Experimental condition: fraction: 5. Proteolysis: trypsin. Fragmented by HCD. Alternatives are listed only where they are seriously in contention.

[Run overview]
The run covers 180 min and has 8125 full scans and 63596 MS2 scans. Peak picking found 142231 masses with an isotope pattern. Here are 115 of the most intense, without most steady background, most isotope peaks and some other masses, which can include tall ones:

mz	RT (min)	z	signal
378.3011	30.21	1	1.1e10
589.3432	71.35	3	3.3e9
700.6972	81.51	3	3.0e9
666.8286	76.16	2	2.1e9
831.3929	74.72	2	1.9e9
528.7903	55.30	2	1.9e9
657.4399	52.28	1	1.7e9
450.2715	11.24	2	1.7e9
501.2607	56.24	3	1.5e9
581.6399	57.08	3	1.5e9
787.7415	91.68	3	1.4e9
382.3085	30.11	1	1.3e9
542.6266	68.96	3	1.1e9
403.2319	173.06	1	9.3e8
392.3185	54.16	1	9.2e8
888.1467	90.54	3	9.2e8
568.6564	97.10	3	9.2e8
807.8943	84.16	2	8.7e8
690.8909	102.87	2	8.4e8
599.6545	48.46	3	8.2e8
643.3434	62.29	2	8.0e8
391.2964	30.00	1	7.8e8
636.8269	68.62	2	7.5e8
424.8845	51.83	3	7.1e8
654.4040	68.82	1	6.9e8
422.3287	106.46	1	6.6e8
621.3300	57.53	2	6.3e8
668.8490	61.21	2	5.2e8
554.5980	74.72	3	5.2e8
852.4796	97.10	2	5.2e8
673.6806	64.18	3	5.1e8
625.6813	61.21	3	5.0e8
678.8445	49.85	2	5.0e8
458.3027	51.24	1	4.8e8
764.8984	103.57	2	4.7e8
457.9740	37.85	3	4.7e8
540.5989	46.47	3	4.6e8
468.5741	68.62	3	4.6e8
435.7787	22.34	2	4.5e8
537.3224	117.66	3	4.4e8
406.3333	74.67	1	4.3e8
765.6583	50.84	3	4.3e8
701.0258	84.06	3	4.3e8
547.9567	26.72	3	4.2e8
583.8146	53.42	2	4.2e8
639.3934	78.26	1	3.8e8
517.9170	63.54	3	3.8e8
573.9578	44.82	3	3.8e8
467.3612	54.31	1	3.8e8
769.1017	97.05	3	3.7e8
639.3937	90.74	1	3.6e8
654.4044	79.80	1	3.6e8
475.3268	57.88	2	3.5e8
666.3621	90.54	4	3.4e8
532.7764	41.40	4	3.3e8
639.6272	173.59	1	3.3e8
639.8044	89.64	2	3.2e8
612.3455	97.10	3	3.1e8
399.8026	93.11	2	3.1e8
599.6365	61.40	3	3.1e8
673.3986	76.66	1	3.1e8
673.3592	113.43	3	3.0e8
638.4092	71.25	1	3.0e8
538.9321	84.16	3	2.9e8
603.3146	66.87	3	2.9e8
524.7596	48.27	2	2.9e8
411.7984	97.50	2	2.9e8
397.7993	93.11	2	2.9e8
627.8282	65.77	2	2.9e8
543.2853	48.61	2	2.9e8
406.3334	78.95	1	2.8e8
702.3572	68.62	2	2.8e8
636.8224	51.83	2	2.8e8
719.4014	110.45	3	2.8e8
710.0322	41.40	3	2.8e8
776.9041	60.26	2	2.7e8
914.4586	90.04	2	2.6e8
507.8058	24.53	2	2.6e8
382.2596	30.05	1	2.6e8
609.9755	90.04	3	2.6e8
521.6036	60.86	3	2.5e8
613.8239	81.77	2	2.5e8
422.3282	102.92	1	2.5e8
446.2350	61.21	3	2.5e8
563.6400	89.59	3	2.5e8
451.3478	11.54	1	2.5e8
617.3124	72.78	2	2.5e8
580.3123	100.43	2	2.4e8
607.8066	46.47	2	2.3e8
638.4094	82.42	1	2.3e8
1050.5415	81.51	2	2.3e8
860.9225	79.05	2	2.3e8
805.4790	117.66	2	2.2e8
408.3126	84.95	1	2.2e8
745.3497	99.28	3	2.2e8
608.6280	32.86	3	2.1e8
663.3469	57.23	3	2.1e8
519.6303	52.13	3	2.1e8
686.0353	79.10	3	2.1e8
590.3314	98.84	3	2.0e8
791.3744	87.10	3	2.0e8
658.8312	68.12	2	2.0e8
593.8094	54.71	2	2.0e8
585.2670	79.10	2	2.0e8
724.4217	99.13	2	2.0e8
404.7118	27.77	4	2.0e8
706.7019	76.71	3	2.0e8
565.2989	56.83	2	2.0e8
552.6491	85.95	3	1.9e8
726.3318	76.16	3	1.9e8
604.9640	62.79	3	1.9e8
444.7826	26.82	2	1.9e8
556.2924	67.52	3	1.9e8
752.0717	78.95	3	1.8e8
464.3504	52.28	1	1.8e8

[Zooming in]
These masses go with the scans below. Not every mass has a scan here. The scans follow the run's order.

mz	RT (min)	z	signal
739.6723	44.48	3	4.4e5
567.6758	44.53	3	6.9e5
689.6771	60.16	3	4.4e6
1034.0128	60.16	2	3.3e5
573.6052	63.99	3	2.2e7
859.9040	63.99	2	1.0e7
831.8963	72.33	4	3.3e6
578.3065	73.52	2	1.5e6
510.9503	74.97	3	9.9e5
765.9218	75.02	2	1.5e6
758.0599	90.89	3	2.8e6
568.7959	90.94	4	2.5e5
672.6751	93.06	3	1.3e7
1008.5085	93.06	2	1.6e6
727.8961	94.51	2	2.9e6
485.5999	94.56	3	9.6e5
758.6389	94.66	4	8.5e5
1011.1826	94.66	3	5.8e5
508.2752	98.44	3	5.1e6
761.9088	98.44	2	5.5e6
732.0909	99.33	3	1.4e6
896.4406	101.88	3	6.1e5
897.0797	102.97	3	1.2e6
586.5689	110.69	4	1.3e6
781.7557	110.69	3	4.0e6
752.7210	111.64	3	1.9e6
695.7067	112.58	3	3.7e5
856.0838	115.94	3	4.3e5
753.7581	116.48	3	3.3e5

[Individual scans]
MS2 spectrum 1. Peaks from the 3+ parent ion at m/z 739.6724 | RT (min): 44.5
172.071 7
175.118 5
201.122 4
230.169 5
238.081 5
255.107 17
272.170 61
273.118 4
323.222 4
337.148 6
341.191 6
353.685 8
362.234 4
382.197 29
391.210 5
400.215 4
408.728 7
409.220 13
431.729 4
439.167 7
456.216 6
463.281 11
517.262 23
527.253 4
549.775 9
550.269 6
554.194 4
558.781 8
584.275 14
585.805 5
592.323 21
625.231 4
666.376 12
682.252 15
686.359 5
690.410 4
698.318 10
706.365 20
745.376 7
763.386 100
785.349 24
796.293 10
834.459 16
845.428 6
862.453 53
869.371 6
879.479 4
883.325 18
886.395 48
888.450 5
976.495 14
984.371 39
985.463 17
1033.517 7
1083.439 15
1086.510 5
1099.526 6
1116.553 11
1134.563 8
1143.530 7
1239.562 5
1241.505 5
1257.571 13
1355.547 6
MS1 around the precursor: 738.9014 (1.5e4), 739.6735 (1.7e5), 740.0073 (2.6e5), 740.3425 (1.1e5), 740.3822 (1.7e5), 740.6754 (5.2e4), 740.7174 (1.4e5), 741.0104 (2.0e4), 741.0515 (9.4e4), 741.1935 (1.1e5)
Fragment assignments:
- y1, 175.118
- y2, 272.170
- y3, 439.167
- y4, 554.194
- y5, 625.231
- y6, 682.252
- y7, 796.293
- y8, 883.325
- y9, 984.371
- y10, 1083.439
- y12, 1241.505
- y13, 1355.547
- b1, 362.234
- b2, 463.281
- b3, 592.323
- b4, 706.365
- b5, 763.386
- b6, 862.453
- b7, 976.495
- b8, 1033.517
- b9, 1134.563
- y3-H3PO4, 341.191
- y4-H3PO4, 456.216
- y5-H3PO4, 527.253
- y6-H3PO4, 584.275
- y7-H3PO4, 698.318
- y8-H3PO4, 785.349
- y9-H3PO4, 886.395
- y10-H3PO4, 985.463
- y11-H3PO4, 1086.510
- y12-H3PO4, 1143.530
- y13-H3PO4, 1257.571
- b5-H2O, 745.376
- b6-NH3, 845.428
- b9-H2O, 1116.553
- a6, 834.459
- int NG, 172.071
- int TV, 201.122
- int NGT-H2O, 255.107
- int NGT, 273.118
Putative peptide: (tmtpro)-GTENGVNGTVTSNGADS(ph)PR
Estimated probability: 99%
Other possibilities: none

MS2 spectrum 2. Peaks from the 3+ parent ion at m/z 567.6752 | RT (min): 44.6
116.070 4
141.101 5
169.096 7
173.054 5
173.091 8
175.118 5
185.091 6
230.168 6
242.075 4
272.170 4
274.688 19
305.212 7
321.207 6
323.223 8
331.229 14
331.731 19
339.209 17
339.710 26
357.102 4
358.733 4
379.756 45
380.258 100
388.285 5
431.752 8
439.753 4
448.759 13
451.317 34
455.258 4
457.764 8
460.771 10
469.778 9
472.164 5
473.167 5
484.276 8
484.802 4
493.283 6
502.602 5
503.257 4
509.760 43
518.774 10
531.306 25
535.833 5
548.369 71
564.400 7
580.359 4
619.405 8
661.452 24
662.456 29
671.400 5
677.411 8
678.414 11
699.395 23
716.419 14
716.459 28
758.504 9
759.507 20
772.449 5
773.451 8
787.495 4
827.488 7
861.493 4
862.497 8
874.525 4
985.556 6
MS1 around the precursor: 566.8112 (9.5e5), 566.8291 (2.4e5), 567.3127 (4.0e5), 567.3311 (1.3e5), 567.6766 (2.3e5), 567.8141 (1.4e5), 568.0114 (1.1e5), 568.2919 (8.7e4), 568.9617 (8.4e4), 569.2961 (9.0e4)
Fragment assignments:
- y1, 451.317
- y2, 548.369
- y2++, 274.688
- y3, 619.405
- y4, 716.459
- y4++, 358.733
- y5, 787.495
- y6, 874.525
- b5, 827.488
- b6++, 457.764
- b7, 985.556
- b7++, 493.283
- b6-H2O++, 448.759
- b7-H2O++, 484.276
- intact tag, 305.212
Putative peptide: PEPAK(tmtpro)SAPAPK(tmtpro)
Estimated probability: 99%
Other possibilities: none

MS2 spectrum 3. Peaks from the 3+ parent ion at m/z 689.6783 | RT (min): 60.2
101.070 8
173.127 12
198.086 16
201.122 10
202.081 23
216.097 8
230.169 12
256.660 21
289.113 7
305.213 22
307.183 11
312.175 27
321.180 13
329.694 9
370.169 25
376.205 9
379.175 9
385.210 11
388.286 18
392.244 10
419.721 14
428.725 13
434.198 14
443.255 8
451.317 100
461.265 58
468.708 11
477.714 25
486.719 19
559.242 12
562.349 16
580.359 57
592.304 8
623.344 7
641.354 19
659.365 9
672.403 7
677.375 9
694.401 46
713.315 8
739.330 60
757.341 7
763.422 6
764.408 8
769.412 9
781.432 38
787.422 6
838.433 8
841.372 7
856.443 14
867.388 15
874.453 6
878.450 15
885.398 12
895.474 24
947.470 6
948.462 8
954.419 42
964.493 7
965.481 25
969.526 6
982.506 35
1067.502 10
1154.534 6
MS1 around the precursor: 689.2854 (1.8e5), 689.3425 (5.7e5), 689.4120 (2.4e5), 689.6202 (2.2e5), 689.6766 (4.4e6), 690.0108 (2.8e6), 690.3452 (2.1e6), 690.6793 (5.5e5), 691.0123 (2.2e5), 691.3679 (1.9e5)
Fragment assignments:
- y1, 451.317
- y2, 580.359
- y3, 694.401
- y4, 781.432
- y5, 895.474
- y6, 982.506
- b1, 392.244
- b2, 559.242
- b4, 757.341
- b5, 885.398
- y2-H2O, 562.349
- y3-NH3, 677.375
- y4-H2O, 763.422
- y4-NH3, 764.408
- y5-NH3, 878.450
- y6-H2O, 964.493
- y6-NH3, 965.481
- b2-H3PO4, 461.265
- b4-H3PO4, 659.365
- b4-H2O, 739.330
- b5-H3PO4, 787.422
- b5-H2O, 867.388
- b6-H3PO4, 874.453
- b6-H2O, 954.419
- b7-H2O, 1067.502
- b8-H2O, 1154.534
- int SL-CO, 173.127
- int QS-H2O, 198.086
- int SL, 201.122
- int SN, 202.081
- int QS, 216.097
- int SNS, 289.113
- immonium Q, 101.070
- intact tag, 305.213
Putative peptide: (tmtpro)-SS(ph)PTQSLSNSNEK(tmtpro)
Estimated probability: 98%
Other possibilities: none

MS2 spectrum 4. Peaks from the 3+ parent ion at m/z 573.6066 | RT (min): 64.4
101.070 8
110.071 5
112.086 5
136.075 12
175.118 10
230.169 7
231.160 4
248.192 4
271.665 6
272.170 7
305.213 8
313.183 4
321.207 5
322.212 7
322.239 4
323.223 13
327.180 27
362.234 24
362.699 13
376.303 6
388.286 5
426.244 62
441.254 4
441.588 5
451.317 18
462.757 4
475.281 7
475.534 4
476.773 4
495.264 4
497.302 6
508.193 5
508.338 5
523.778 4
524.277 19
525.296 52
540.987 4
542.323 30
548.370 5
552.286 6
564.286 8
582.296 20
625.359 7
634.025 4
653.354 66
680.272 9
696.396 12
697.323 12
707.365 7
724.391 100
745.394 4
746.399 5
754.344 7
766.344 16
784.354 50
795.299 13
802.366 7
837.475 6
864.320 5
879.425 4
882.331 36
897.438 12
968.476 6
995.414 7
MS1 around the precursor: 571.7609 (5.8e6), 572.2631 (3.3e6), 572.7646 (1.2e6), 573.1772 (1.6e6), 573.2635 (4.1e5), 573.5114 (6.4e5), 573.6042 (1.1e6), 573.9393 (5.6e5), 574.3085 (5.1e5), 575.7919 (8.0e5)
Fragment assignments:
- y1, 175.118
- y2, 272.170
- y4, 426.244
- y6, 680.272
- y7, 795.299
- y8, 882.331
- y9, 995.414
- b1, 362.234
- b2, 525.296
- b3, 653.354
- b4, 724.391
- b5, 837.475
- y5-H3PO4, 495.264
- y6-H3PO4, 582.296
- y7-H3PO4, 697.323
- y8-H3PO4, 784.354
- y8-H2O, 864.320
- y9-H3PO4, 897.438
- y10-H3PO4, 968.476
- b4-NH3, 707.365
- a2, 497.302
- a3, 625.359
- a4, 696.396
- int QAL, 313.183
- immonium Q, 101.070
- immonium R-NH3, 112.086
- immonium Y, 136.075
- intact tag, 305.213
Putative peptide: (tmtpro)-GYQALSDSS(ph)PGPR
Estimated probability: 90%
Other possibilities: (tmtpro)-GYQALSDS(ph)SPGPR (10%)

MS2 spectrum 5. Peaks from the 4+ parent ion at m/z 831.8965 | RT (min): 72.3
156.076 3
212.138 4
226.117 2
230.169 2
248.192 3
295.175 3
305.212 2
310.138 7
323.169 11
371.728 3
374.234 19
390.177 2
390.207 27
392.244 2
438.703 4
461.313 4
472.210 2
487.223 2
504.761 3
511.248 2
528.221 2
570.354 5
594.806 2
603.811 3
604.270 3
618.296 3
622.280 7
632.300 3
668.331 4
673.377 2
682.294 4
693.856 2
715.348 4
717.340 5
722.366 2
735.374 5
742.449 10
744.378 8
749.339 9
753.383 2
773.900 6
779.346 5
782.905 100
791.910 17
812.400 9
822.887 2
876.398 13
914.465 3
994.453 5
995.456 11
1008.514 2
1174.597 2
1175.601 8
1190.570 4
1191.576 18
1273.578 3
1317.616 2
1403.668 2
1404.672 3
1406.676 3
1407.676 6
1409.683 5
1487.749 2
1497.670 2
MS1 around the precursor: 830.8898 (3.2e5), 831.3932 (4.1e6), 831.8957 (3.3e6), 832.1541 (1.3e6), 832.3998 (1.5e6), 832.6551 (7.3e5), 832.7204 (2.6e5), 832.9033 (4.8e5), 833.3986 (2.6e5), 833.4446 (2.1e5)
Fragment assignments:
- y1, 156.076
- y4, 528.221
- y6, 682.294
- y7, 779.346
- y7++, 390.177
- y8, 876.398
- y8++, 438.703
- y14, 1497.670
- y14++, 749.339
- b1, 461.313
- b6, 1008.514
- b6++, 504.761
- b8++, 603.811
- b11++, 753.383
- b14++, 914.465
- y6-CH4SO, 618.296
- y7-CH4SO, 715.348
- y8-CH4SO, 812.400
- y14-CH4SO++, 717.340
- b4-H3PO4, 742.449
- b4-H3PO4++, 371.728
- b8-H2O++, 594.806
- b10-H2O++, 693.856
- b11-H2O, 1487.749
- b11-H2O++, 744.378
- int PPD, 310.138
- int PPQ, 323.169
- int PPDPSQ, 622.280
- int PPQPPD, 632.300
- intact tag, 305.212
Putative peptide: (tmtpro)-RPTT(ph)PAPTPTTPPQPPDPSQPPPGPM(ox)QH
Estimated probability: 75%
Other possibilities: (tmtpro)-RPT(ph)TPAPTPTTPPQPPDPSQPPPGPM(ox)QH (15%)

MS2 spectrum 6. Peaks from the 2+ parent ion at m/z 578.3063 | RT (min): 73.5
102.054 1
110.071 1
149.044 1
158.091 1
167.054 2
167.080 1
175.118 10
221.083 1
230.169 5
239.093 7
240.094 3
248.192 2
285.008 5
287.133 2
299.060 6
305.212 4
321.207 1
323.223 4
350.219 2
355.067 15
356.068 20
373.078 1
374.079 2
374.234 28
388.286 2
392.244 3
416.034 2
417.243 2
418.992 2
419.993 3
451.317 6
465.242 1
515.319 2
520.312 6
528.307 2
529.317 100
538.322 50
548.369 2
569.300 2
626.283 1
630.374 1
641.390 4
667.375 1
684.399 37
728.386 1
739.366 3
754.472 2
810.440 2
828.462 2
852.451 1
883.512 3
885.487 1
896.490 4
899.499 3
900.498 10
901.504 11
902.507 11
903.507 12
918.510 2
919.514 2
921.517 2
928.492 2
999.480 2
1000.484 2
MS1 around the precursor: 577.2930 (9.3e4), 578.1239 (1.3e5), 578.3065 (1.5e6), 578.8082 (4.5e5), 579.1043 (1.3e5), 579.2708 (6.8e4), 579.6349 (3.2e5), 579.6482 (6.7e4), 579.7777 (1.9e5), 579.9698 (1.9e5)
Fragment assignments:
- y1, 175.118
- y3, 417.243
- y6, 684.399
- b3, 626.283
- b4, 739.366
- b5, 852.451
- y1-NH3, 158.091
- y2-NH3, 287.133
- y6-NH3, 667.375
- b3-H3PO4, 528.307
- b4-H3PO4, 641.390
- b5-H3PO4, 754.472
- b6-H3PO4, 883.512
- prec-H3PO4++, 529.317
- prec-H2O++, 569.300
- immonium E, 102.054
- intact tag, 305.212
Putative peptide: (tmtpro)-S(ph)PGLLER
Estimated probability: 99%
Other possibilities: none

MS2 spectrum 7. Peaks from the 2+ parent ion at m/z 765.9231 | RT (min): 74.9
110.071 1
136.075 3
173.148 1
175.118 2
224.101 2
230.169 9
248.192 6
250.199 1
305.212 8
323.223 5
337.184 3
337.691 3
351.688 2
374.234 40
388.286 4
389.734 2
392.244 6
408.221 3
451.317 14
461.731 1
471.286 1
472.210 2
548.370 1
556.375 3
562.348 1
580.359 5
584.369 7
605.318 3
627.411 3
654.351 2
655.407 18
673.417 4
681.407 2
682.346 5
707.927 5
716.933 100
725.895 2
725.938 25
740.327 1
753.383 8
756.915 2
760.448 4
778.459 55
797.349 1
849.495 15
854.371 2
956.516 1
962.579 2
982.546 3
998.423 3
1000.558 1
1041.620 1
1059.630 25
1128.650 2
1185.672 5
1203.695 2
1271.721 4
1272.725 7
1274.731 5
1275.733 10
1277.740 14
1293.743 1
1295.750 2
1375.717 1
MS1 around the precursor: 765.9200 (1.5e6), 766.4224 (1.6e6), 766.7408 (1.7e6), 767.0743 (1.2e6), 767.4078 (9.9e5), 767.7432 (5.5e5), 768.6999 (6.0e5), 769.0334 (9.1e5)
Fragment assignments:
- y1, 451.317
- y2, 580.359
- y3, 681.407
- y4, 778.459
- y4++, 389.734
- y5, 849.495
- y6, 962.579
- y7, 1059.630
- b1, 472.210
- b3, 682.346
- b4, 753.383
- y2-H2O, 562.348
- y4-H2O, 760.448
- y7-H2O, 1041.620
- b2-H3PO4, 471.286
- b3-H3PO4, 584.369
- b4-H3PO4, 655.407
- b7-H3PO4, 982.546
- a3, 654.351
- prec-H3PO4++, 716.933
- prec-H2O++, 756.915
- intact tag, 305.212
Putative peptide: (tmtpro)-S(ph)PLAPTEK(tmtpro)
Estimated probability: 99%
Other possibilities: none

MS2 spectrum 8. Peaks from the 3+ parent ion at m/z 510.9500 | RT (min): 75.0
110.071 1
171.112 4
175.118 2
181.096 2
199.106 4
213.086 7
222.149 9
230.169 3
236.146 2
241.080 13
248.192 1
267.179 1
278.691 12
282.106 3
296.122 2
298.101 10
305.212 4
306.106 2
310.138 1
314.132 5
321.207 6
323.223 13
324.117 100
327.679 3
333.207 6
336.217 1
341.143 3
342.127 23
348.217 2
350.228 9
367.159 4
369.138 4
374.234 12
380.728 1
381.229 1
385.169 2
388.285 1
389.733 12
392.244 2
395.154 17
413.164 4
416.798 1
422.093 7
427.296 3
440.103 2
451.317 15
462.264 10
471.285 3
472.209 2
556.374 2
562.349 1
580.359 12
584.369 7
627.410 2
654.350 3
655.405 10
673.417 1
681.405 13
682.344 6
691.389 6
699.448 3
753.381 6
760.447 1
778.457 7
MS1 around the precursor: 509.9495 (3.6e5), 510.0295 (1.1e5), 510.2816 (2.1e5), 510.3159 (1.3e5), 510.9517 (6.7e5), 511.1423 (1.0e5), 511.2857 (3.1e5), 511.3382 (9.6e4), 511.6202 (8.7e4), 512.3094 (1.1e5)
Same neutral mass as scan 7, at another charge and at about the same time. The peaks in common include that scan's b1, b3, b4, y1, y2, y3, y4 and y4++.
Fragment assignments:
- y1, 451.317
- y2, 580.359
- y3, 681.405
- y4, 778.457
- y4++, 389.733
- b1, 472.209
- b3, 682.344
- b4, 753.381
- y2-H2O, 562.349
- y4-H2O, 760.447
- y4-H2O++, 380.728
- b2-H3PO4, 471.285
- b3-H3PO4, 584.369
- b4-H3PO4, 655.405
- a3, 654.350
- intact tag, 305.212
Putative peptide: (tmtpro)-S(ph)PLAPTEK(tmtpro)
Estimated probability: 98%
Other possibilities: none

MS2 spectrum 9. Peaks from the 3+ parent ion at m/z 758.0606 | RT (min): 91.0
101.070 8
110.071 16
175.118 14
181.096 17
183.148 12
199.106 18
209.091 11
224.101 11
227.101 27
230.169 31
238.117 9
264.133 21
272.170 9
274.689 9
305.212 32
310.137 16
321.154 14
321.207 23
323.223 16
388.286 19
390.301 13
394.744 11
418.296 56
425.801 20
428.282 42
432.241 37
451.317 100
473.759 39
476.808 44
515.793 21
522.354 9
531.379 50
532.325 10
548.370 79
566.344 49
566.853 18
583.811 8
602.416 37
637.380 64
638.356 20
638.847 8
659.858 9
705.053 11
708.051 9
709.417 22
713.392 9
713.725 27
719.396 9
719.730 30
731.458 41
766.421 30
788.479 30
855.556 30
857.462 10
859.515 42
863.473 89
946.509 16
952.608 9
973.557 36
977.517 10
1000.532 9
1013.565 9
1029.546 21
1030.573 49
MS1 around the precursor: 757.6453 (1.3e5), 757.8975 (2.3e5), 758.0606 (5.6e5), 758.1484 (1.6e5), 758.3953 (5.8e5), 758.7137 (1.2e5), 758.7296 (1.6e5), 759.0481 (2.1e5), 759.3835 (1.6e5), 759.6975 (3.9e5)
Fragment assignments:
- y1, 451.317
- y2, 566.344
- y3, 637.380
- y4, 766.421
- y5, 863.473
- y5++, 432.241
- b1, 418.296
- b2, 531.379
- b3, 602.416
- b4, 731.458
- b5, 788.479
- b6, 859.515
- b7, 973.557
- b8, 1030.573
- y6-H3PO4, 946.509
- y6-H3PO4++, 473.759
- a1, 390.301
- int PT-H2O, 181.096
- int PT, 199.106
- int PE-H2O, 209.091
- int PE, 227.101
- intact tag, 305.212
Putative peptide: (tmtpro)-IIAEGANGPTT(ph)PEADK(tmtpro)
Estimated probability: 95%
Other possibilities: none

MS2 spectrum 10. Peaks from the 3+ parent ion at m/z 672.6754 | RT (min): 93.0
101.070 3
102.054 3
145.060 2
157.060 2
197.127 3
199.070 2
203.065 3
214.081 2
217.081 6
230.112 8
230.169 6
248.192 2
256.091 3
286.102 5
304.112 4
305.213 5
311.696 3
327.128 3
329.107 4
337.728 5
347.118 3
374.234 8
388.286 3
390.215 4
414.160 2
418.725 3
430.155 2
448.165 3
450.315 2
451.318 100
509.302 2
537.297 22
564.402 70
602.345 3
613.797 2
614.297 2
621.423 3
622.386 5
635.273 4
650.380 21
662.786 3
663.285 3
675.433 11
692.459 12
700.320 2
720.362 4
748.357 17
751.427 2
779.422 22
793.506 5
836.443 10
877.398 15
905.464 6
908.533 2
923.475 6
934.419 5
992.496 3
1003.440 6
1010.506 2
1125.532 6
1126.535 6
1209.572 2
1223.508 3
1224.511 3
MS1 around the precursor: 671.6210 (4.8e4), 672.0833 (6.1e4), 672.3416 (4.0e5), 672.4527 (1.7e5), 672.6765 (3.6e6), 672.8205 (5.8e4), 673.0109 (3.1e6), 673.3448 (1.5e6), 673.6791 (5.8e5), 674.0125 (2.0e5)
Fragment assignments:
- y1, 451.318
- y2, 564.402
- y3, 692.459
- y4, 793.506
- y5, 908.533
- b2, 635.273
- b3, 748.357
- b4, 877.398
- b5, 934.419
- b8, 1223.508
- y3-NH3, 675.433
- b2-H3PO4, 537.297
- b3-H3PO4, 650.380
- b4-H3PO4, 779.422
- b5-H3PO4, 836.443
- b6-H3PO4, 923.475
- b6-H2O, 1003.440
- b7-H3PO4, 1010.506
- b8-H3PO4, 1125.532
- a3, 720.362
- int GS, 145.060
- int DT-H2O, 199.070
- int SD, 203.065
- int DT, 217.081
- int TQ, 230.112
- int SDT-H2O, 286.102
- int SDT, 304.112
- int GSSD, 347.118
- immonium Q, 101.070
- immonium E, 102.054
- intact tag, 305.213
- b8-H3PO4 isotope, 1126.535
- b8 isotope, 1224.511
Putative peptide: (tmtpro)-S(ph)YLEGSSDTQLK(tmtpro)
Estimated probability: 99%
Other possibilities: none

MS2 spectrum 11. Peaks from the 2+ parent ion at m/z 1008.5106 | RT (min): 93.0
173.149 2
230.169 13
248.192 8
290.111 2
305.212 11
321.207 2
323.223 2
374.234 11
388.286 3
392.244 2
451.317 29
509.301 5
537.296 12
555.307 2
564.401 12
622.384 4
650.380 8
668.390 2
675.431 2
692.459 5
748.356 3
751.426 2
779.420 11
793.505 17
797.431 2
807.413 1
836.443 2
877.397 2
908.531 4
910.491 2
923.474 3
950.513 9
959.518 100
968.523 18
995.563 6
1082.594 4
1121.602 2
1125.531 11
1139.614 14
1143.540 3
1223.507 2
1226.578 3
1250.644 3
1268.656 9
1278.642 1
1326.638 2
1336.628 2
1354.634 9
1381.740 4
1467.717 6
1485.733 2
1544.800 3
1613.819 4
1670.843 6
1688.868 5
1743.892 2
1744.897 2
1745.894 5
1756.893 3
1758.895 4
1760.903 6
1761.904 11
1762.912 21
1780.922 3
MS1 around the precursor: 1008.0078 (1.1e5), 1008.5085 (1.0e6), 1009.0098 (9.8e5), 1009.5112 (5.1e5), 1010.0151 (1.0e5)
Same neutral mass as scan 10, in a different charge state and at about the same time. The peaks in common include scan 10's b3, b4, b8, y1, y2, y3, y4 and y5.
Fragment assignments:
- y1, 451.317
- y2, 564.401
- y3, 692.459
- y4, 793.505
- y5, 908.531
- y6, 995.563
- y7, 1082.594
- y8, 1139.614
- y9, 1268.656
- y10, 1381.740
- y11, 1544.800
- b3, 748.356
- b4, 877.397
- b8, 1223.507
- y3-NH3, 675.431
- y8-H2O, 1121.602
- y9-H2O, 1250.644
- b2-H3PO4, 537.296
- b3-H3PO4, 650.380
- b4-H3PO4, 779.420
- b5-H3PO4, 836.443
- b6-H3PO4, 923.474
- b8-H3PO4, 1125.531
- b9-H3PO4, 1226.578
- b10-H3PO4, 1354.634
- b11-H3PO4, 1467.717
- prec-H3PO4++, 959.518
- intact tag, 305.212
Putative peptide: (tmtpro)-S(ph)YLEGSSDTQLK(tmtpro)
Estimated probability: 99%
Other possibilities: none

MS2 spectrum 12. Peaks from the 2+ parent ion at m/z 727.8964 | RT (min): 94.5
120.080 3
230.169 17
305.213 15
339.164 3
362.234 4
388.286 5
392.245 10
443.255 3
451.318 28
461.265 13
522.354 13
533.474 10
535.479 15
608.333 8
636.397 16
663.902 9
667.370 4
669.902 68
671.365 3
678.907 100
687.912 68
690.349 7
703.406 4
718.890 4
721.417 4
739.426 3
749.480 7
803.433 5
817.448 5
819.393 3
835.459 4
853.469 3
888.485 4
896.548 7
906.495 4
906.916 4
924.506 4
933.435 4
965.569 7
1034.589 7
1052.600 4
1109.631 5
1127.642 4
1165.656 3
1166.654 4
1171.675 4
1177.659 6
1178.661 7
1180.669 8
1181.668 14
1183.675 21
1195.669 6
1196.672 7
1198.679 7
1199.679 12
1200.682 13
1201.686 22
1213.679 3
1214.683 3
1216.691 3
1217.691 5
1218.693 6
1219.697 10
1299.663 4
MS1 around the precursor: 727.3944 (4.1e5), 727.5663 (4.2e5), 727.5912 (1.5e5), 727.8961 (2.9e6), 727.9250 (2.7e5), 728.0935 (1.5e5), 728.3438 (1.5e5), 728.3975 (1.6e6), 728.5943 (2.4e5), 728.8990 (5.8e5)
Fragment assignments:
- y1, 451.318
- y2, 522.354
- y3, 636.397
- y4, 749.480
- y5, 896.548
- b1, 392.245
- b4, 819.393
- b5, 933.435
- y6-H3PO4, 965.569
- b2-H3PO4, 461.265
- b3-H3PO4, 608.333
- b4-H3PO4, 721.417
- b5-H3PO4, 835.459
- b6-H3PO4, 906.495
- prec-H3PO4++, 678.907
- prec-H2O++, 718.890
- immonium F, 120.080
- intact tag, 305.213
Putative peptide: (tmtpro)-SS(ph)FLNAK(tmtpro)
Estimated probability: 99%
Other possibilities: none

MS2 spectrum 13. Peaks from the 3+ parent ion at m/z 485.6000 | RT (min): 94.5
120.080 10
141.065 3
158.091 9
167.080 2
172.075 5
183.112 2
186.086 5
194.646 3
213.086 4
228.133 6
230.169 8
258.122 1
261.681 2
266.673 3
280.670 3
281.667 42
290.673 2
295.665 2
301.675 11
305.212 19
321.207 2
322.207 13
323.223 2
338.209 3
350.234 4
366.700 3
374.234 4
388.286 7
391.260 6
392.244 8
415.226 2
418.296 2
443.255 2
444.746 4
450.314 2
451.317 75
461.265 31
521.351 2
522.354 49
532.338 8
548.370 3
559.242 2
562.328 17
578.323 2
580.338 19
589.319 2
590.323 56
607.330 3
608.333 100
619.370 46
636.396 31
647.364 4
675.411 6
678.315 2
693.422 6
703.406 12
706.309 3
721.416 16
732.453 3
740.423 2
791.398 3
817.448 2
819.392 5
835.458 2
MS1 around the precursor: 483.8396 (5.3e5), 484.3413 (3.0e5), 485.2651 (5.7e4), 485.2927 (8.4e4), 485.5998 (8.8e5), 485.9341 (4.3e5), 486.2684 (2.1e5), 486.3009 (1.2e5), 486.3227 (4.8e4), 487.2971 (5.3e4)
Same neutral mass as scan 12, at another charge and at about the same time. Shared peaks include that scan's b1, b4, y1, y2 and y3.
Fragment assignments:
- y1, 451.317
- y2, 522.354
- y2++, 261.681
- y3, 636.396
- b1, 392.244
- b2, 559.242
- b3, 706.309
- b4, 819.392
- y3-NH3, 619.370
- y4-NH3, 732.453
- b2-H3PO4, 461.265
- b3-H3PO4, 608.333
- b4-H3PO4, 721.416
- b5-H3PO4, 835.458
- a3, 678.315
- a4, 791.398
- int NA-CO, 158.091
- int NA, 186.086
- int LN, 228.133
- immonium F, 120.080
- intact tag, 305.212
Putative peptide: (tmtpro)-SS(ph)FLNAK(tmtpro)
Estimated probability: 98%
Other possibilities: none

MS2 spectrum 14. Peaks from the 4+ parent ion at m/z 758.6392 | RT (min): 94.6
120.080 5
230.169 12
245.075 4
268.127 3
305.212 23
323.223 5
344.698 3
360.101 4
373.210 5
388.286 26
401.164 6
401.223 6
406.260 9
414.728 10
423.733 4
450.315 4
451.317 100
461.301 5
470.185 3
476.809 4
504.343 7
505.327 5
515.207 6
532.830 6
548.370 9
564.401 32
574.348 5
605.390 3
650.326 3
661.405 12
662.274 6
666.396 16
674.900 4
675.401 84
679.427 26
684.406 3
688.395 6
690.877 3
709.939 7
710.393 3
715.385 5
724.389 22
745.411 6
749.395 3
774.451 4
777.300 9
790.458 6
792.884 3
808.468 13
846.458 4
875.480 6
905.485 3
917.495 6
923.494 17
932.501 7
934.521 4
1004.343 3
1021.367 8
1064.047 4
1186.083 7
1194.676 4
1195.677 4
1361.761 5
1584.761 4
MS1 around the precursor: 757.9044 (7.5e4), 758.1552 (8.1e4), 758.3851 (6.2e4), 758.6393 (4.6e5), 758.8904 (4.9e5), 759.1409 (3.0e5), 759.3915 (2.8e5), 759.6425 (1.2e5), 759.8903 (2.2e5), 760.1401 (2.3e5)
Fragment assignments:
- y1, 451.317
- y2, 564.401
- y3, 679.427
- y4, 808.468
- y5, 923.494
- y11, 1584.761
- y11++, 792.884
- y15+++, 749.395
- b1, 406.260
- b2, 505.327
- b8++, 724.389
- y4-H2O, 790.458
- y5-H2O, 905.485
- b3-H3PO4, 574.348
- b4-H3PO4, 688.395
- b5-H3PO4, 745.411
- b6-H3PO4, 846.458
- b7-H3PO4, 917.495
- b8-H3PO4++, 675.401
- b8-H2O++, 715.385
- b10-H3PO4++, 774.451
- b12-H3PO4++, 875.480
- b13-H3PO4++, 932.501
- int DE, 245.075
- int DED, 360.101
- int PTSD, 401.164
- int AK(tmtpro), 504.343
- int PTSDN, 515.207
- int TAK(tmtpro), 605.390
- int PTSDNF, 662.274
- immonium F, 120.080
- intact tag, 305.212
Putative peptide: (tmtpro)-TVS(ph)NGTAK(tmtpro)PTSDNFDEDLK(tmtpro)
Estimated probability: 98%
Other possibilities: none

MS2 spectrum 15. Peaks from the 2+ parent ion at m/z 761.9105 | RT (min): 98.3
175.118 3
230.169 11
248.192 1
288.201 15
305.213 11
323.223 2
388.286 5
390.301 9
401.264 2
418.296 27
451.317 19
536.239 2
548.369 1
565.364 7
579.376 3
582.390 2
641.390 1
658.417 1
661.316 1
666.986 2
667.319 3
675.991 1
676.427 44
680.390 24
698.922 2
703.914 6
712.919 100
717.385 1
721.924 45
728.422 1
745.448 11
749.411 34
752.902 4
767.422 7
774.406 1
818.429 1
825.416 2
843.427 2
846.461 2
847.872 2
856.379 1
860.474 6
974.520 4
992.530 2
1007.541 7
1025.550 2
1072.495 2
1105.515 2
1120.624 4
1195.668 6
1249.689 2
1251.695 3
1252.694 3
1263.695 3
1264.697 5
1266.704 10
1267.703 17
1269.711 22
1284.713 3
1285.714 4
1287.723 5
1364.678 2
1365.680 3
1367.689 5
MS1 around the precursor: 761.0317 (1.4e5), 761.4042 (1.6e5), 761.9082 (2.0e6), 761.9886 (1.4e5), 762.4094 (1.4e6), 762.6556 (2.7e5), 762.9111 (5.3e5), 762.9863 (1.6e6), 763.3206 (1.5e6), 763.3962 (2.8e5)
Fragment assignments:
- y1, 451.317
- y2, 579.376
- y3, 676.427
- y4, 843.427
- y6, 1105.515
- b1, 418.296
- b2, 565.364
- b3, 680.390
- b6, 1072.495
- y3-H2O, 658.417
- y4-H3PO4, 745.448
- y4-H2O, 825.416
- y5-H3PO4, 860.474
- y6-H3PO4, 1007.541
- b4-H3PO4, 749.411
- b5-H3PO4, 846.461
- b6-H3PO4, 974.520
- a1, 390.301
- prec-H3PO4++, 712.919
- prec-H2O++, 752.902
- intact tag, 305.213
Putative peptide: (tmtpro)-LFDS(ph)PQK(tmtpro)
Estimated probability: 99%
Other possibilities: none

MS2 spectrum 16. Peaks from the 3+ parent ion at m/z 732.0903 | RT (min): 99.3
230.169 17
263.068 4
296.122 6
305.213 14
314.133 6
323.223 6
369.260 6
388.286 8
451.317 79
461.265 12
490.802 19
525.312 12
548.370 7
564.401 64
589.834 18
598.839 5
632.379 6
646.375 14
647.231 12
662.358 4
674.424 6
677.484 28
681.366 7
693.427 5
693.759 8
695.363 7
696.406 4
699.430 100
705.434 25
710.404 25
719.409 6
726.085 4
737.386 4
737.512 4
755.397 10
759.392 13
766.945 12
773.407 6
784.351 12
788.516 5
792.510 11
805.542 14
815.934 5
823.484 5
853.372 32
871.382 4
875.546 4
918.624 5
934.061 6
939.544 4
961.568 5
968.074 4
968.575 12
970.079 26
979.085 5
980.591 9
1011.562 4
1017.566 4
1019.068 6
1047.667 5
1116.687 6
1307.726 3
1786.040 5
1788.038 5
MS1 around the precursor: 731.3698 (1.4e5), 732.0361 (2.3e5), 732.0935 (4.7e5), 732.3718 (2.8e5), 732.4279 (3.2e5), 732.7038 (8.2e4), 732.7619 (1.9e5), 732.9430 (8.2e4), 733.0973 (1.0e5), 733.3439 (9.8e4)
Fragment assignments:
- y1, 451.317
- y2, 564.401
- y3, 677.484
- y4, 805.542
- y5, 918.624
- y6, 1047.667
- b1, 737.512
- b1++, 369.260
- b3, 980.591
- b3++, 490.802
- b6++, 695.363
- b7++, 759.392
- b8++, 815.934
- y4-NH3, 788.516
- y7-H3PO4, 1116.687
- b4-H3PO4++, 525.312
- b5-H3PO4++, 589.834
- b6-H3PO4++, 646.375
- b7-H3PO4++, 710.404
- b8-H3PO4++, 766.945
- b9-H3PO4++, 823.484
- prec-H3PO4+++, 699.430
- prec-H2O+++, 726.085
- intact tag, 305.213
Putative peptide: (tmtpro)-K(tmtpro)QDS(ph)EIQILK(tmtpro)
Estimated probability: 99%
Other possibilities: none

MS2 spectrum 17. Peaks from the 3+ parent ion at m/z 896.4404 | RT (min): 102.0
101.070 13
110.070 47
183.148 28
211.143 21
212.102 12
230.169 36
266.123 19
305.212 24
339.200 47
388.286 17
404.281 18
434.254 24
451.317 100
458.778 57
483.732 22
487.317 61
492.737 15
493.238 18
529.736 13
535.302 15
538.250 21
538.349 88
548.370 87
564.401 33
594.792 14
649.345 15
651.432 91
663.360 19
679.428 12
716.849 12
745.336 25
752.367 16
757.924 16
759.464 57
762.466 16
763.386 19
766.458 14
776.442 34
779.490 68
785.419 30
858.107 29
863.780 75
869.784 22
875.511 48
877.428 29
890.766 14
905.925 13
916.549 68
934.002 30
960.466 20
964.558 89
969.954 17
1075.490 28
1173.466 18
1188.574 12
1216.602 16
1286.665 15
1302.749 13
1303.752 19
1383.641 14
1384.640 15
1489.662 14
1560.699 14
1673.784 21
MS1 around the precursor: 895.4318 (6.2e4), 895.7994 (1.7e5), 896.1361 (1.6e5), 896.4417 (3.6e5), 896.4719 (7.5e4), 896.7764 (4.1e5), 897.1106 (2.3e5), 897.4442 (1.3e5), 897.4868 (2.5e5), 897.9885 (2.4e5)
Fragment assignments:
- y1, 451.317
- y2, 538.349
- y3, 651.432
- y4, 779.490
- y5, 916.549
- y5++, 458.778
- y11++, 757.924
- b1, 434.254
- b2, 535.302
- b3, 649.345
- b4, 763.386
- b5, 877.428
- b7, 1173.466
- b16++, 1075.490
- y4-NH3, 762.466
- b6-H3PO4, 960.466
- b8-H3PO4, 1188.574
- b11-H3PO4, 1489.662
- b12-H3PO4, 1560.699
- b13-H3PO4, 1673.784
- b14-H3PO4++, 905.925
- b15-H3PO4++, 969.954
- prec-H3PO4+++, 863.780
- prec-NH3+++, 890.766
- int HQ, 266.123
- immonium Q, 101.070
- immonium H, 110.070
- intact tag, 305.212
Putative peptide: (tmtpro)-ETNNNT(ph)DLGEDAIHQLSK(tmtpro)
Estimated probability: 98%
Other possibilities: none

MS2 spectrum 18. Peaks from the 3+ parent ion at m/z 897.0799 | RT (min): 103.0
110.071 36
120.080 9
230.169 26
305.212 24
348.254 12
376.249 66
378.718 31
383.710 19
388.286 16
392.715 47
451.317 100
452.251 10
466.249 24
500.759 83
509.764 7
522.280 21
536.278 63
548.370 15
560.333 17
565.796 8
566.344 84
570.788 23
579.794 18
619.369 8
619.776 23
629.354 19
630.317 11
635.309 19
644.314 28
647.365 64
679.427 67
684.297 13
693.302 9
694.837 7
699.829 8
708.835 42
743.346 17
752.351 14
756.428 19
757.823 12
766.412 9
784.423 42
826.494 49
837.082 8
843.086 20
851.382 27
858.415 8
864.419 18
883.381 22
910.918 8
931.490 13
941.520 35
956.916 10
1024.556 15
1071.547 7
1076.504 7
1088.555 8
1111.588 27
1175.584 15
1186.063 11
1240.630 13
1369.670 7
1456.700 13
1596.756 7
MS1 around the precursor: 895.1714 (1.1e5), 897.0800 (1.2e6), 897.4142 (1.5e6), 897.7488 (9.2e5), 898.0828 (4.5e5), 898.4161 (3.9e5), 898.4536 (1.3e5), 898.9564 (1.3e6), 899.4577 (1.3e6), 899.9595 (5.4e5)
Fragment assignments:
- y1, 451.317
- y2, 566.344
- y3, 679.427
- y4, 826.494
- y5, 941.520
- y6, 1088.555
- y7, 1175.584
- b1, 376.249
- b3, 560.333
- b4, 647.365
- b5, 784.423
- b5++, 392.715
- b6, 931.490
- b6++, 466.249
- b10++, 693.302
- b11++, 757.823
- y6-CH4SO, 1024.556
- y7-CH4SO, 1111.588
- y8-CH4SO, 1240.630
- y9-CH4SO, 1369.670
- y10-CH4SO, 1456.700
- b4-H2O, 629.354
- b5-H2O, 766.412
- b5-H2O++, 383.710
- b7-H3PO4++, 500.759
- b8-H3PO4, 1071.547
- b8-H3PO4++, 536.278
- b9-H3PO4++, 579.794
- b9-H2O++, 619.776
- b10-H3PO4++, 644.314
- b10-H2O++, 684.297
- b11-H3PO4++, 708.835
- b12-H3PO4++, 752.351
- b14-H3PO4++, 883.381
- b15-H3PO4++, 956.916
- a1, 348.254
- a4, 619.369
- a5, 756.428
- prec-H3PO4+++, 864.419
- immonium H, 110.071
- immonium F, 120.080
- intact tag, 305.212
Putative peptide: (tmtpro)-APSSHFS(ph)ASEESM(ox)DFLDK(tmtpro)
Estimated probability: 90%
Other possibilities: (tmtpro)-APSSHFSAS(ph)EESM(ox)DFLDK(tmtpro) (5%)

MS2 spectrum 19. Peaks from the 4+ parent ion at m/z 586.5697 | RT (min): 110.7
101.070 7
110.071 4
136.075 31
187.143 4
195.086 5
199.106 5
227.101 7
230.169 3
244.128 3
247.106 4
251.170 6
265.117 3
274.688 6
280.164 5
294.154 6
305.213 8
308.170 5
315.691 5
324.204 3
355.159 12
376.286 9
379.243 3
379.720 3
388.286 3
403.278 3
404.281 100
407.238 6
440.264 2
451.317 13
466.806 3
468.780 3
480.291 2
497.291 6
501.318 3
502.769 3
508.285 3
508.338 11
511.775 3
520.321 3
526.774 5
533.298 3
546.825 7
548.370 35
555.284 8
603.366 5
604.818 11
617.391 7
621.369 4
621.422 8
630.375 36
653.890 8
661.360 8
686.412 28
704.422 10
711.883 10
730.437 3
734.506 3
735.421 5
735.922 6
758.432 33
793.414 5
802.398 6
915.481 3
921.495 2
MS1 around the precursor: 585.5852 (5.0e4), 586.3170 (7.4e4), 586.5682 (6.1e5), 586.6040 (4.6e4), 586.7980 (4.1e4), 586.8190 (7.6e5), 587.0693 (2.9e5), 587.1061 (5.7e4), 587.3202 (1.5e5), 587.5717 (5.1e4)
Fragment assignments:
- y1, 451.317
- y2, 548.370
- y2++, 274.688
- y4, 802.398
- y5, 915.481
- y6++, 526.774
- y7++, 555.284
- y8++, 604.818
- y9++, 661.360
- y10++, 711.883
- y11++, 793.414
- b1, 404.281
- b3, 630.375
- b4, 758.432
- b5, 921.495
- y3-H3PO4, 617.391
- y4-H3PO4, 704.422
- a1, 376.286
- a4, 730.437
- int GH, 195.086
- int PE-CO, 199.106
- int PE, 227.101
- int YT-H2O, 247.106
- int YT, 265.117
- int VGH, 294.154
- int GHL, 308.170
- int PEQ, 355.159
- int LVGH, 407.238
- immonium Q, 101.070
- immonium H, 110.071
- immonium Y, 136.075
- intact tag, 305.213
Putative peptide: (tmtpro)-VPEQYTLVGHLSS(ph)PK(tmtpro)
Estimated probability: 95%
Other possibilities: none

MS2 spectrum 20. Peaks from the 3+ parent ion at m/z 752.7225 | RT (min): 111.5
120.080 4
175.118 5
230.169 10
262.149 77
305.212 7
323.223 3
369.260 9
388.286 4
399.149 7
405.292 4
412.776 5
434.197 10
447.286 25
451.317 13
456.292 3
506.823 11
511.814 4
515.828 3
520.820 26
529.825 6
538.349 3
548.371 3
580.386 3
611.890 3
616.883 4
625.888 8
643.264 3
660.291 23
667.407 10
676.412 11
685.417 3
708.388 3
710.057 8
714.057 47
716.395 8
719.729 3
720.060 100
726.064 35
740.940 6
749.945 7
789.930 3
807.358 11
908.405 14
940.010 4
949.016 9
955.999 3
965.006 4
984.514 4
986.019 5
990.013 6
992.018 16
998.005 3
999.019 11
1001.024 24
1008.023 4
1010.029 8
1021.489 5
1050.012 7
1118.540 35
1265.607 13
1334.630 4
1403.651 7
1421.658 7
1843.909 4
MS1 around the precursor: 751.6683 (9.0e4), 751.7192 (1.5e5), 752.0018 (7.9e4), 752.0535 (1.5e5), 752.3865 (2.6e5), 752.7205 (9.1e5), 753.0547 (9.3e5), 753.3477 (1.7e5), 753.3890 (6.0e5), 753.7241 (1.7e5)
Fragment assignments:
- y1, 175.118
- y2, 262.149
- y4, 434.197
- y6, 660.291
- y7, 807.358
- y8, 908.405
- y9, 1021.489
- y10, 1118.540
- y11, 1265.607
- b1++, 369.260
- b2++, 412.776
- b12++, 998.005
- y6-NH3, 643.264
- y12-H3PO4, 1334.630
- y13-H3PO4, 1421.658
- b3-H3PO4++, 447.286
- b4-H3PO4++, 520.820
- b6-H3PO4++, 625.888
- b7-H3PO4++, 676.412
- b7-H2O++, 716.395
- b8-H3PO4++, 749.945
- b8-H2O++, 789.930
- b12-H3PO4++, 949.016
- prec-H3PO4+++, 720.060
- int PEGD, 399.149
- immonium F, 120.080
- intact tag, 305.212
Putative peptide: (tmtpro)-K(tmtpro)SS(ph)FPLTFPEGDSR
Estimated probability: 98%
Other possibilities: none

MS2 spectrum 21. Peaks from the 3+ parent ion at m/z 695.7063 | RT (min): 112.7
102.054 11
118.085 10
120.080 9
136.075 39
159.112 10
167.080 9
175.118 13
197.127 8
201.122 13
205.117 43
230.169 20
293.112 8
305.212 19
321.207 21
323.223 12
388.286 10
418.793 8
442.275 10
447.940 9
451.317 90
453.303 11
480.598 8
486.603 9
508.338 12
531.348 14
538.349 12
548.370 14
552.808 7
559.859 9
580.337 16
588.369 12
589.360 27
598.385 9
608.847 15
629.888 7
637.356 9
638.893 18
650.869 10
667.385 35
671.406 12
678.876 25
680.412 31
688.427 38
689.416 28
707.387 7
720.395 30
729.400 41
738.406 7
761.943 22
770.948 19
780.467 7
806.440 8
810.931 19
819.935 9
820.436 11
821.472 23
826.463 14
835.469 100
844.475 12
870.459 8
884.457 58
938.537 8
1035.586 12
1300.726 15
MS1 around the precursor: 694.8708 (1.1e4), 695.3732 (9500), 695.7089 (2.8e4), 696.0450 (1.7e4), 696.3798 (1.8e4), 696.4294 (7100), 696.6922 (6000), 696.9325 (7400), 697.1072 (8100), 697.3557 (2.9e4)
Fragment assignments:
- y1, 118.085
- y2, 205.117
- b2++, 418.793
- b5++, 580.337
- b6++, 608.847
- b7++, 637.356
- b9++, 738.406
- b10++, 819.935
- b11++, 884.457
- b3-H3PO4++, 453.303
- b5-H3PO4++, 531.348
- b6-H3PO4++, 559.859
- b7-H3PO4++, 588.369
- b8-H3PO4++, 638.893
- b8-H2O++, 678.876
- b9-H3PO4++, 689.416
- b9-H2O++, 729.400
- b10-H3PO4++, 770.948
- b10-H2O++, 810.931
- b11-H3PO4++, 835.469
- int IS, 201.122
- int YE, 293.112
- immonium E, 102.054
- immonium Y, 136.075
- intact tag, 305.212
- b10++ isotope, 820.436
Putative peptide: (tmtpro)-K(tmtpro)VS(ph)GVGGTTYEISV
Estimated probability: 98%
Other possibilities: none

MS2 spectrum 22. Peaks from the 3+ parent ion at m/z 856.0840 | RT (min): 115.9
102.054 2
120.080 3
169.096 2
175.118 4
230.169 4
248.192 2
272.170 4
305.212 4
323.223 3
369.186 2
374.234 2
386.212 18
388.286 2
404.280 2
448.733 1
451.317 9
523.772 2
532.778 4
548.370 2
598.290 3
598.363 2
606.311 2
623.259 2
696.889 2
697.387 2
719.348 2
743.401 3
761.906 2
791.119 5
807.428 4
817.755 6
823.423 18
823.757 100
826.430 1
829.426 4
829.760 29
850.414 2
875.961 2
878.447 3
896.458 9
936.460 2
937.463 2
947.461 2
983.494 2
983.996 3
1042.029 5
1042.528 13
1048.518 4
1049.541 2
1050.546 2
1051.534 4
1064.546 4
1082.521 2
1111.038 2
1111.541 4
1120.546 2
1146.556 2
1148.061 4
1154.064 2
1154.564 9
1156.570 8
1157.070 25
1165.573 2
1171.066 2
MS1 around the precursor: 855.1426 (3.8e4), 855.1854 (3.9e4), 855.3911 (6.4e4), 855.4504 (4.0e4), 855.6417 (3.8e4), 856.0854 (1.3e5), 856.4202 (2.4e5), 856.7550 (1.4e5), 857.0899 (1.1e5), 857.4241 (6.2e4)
Fragment assignments:
- y1, 175.118
- y2, 272.170
- y3, 386.212
- y5, 598.290
- y13++, 696.889
- y18++, 983.494
- y3-NH3, 369.186
- y8-NH3, 936.460
- y9-NH3, 1049.541
- b4-H3PO4, 719.348
- b6-H3PO4, 947.461
- b17-H3PO4++, 1042.029
- prec-H3PO4+++, 823.423
- prec-NH3+++, 850.414
- immonium E, 102.054
- intact tag, 305.212
- y13++ isotope, 697.387
- y8-NH3 isotope, 937.463
- y18++ isotope, 983.996
- b17-H3PO4++ isotope, 1042.528
- y9-NH3 isotope, 1050.546
Putative peptide: (tmtpro)-S(ph)ESEVEEAAAIIAQRPDNPR
Estimated probability: 80%
Other possibilities: (tmtpro)-SES(ph)EVEEAAAIIAQRPDNPR (10%)

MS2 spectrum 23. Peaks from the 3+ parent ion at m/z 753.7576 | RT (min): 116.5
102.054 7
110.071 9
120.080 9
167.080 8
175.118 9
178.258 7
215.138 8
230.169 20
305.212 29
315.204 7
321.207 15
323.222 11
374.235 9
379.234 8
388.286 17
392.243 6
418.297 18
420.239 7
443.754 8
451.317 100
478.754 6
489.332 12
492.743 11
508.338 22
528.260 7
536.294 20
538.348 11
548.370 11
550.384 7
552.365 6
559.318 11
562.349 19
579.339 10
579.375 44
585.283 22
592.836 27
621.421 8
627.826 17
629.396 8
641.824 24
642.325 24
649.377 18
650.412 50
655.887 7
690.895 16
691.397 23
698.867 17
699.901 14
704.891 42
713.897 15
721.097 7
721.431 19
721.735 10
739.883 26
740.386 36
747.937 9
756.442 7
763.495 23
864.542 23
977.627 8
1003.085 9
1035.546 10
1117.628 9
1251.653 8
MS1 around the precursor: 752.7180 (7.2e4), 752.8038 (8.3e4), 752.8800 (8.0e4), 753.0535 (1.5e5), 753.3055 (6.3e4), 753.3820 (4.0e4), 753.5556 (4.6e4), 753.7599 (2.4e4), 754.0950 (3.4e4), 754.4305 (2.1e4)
Fragment assignments:
- y1, 451.317
- y2, 579.375
- y3, 650.412
- y4, 763.495
- y5, 864.542
- y6, 977.627
- b5++, 492.743
- b6++, 528.260
- b7++, 585.283
- b8++, 641.824
- y2-NH3, 562.349
- b3-H3PO4, 629.396
- b3-H3PO4++, 315.204
- b4-H3PO4++, 379.234
- b5-H3PO4++, 443.754
- b7-H3PO4++, 536.294
- b8-H3PO4++, 592.836
- b9-H3PO4++, 649.377
- b10-H3PO4++, 699.901
- b10-H2O++, 739.883
- b11-H3PO4++, 756.442
- prec-H3PO4+++, 721.097
- int LT, 215.138
- immonium E, 102.054
- intact tag, 305.212
- b8++ isotope, 642.325
- b10-H2O++ isotope, 740.386
Putative peptide: (tmtpro)-RVS(ph)QEANLLTLAQK(tmtpro)
Estimated probability: 98%
Other possibilities: none

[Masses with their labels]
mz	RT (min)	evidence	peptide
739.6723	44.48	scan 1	(tmtpro)-GTENGVNGTVTSNGADS(ph)PR
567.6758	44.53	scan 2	PEPAK(tmtpro)SAPAPK(tmtpro)
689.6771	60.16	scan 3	(tmtpro)-SS(ph)PTQSLSNSNEK(tmtpro)
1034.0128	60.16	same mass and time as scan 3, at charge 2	(tmtpro)-SS(ph)PTQSLSNSNEK(tmtpro)
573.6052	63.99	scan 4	(tmtpro)-GYQALSDSS(ph)PGPR (site uncertain)
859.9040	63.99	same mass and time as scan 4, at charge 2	(tmtpro)-GYQALSDSS(ph)PGPR (site uncertain)
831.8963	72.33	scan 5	(tmtpro)-RPTT(ph)PAPTPTTPPQPPDPSQPPPGPM(ox)QH (site uncertain)
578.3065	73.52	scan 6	(tmtpro)-S(ph)PGLLER
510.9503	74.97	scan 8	(tmtpro)-S(ph)PLAPTEK(tmtpro)
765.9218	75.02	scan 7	(tmtpro)-S(ph)PLAPTEK(tmtpro)
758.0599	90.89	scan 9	(tmtpro)-IIAEGANGPTT(ph)PEADK(tmtpro)
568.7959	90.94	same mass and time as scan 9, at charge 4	(tmtpro)-IIAEGANGPTT(ph)PEADK(tmtpro)
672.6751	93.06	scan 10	(tmtpro)-S(ph)YLEGSSDTQLK(tmtpro)
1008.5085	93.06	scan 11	(tmtpro)-S(ph)YLEGSSDTQLK(tmtpro)
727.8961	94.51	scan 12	(tmtpro)-SS(ph)FLNAK(tmtpro)
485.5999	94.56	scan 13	(tmtpro)-SS(ph)FLNAK(tmtpro)
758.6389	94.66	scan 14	(tmtpro)-TVS(ph)NGTAK(tmtpro)PTSDNFDEDLK(tmtpro)
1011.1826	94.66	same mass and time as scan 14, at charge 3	(tmtpro)-TVS(ph)NGTAK(tmtpro)PTSDNFDEDLK(tmtpro)
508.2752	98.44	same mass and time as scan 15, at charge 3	(tmtpro)-LFDS(ph)PQK(tmtpro)
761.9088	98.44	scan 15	(tmtpro)-LFDS(ph)PQK(tmtpro)
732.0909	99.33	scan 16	(tmtpro)-K(tmtpro)QDS(ph)EIQILK(tmtpro)
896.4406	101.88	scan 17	(tmtpro)-ETNNNT(ph)DLGEDAIHQLSK(tmtpro)
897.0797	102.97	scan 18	(tmtpro)-APSSHFS(ph)ASEESM(ox)DFLDK(tmtpro) (site uncertain)
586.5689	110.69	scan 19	(tmtpro)-VPEQYTLVGHLSS(ph)PK(tmtpro)
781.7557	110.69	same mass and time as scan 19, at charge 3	(tmtpro)-VPEQYTLVGHLSS(ph)PK(tmtpro)
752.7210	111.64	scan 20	(tmtpro)-K(tmtpro)SS(ph)FPLTFPEGDSR
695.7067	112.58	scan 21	(tmtpro)-K(tmtpro)VS(ph)GVGGTTYEISV
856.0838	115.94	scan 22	(tmtpro)-S(ph)ESEVEEAAAIIAQRPDNPR (site uncertain)
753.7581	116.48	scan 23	(tmtpro)-RVS(ph)QEANLLTLAQK(tmtpro)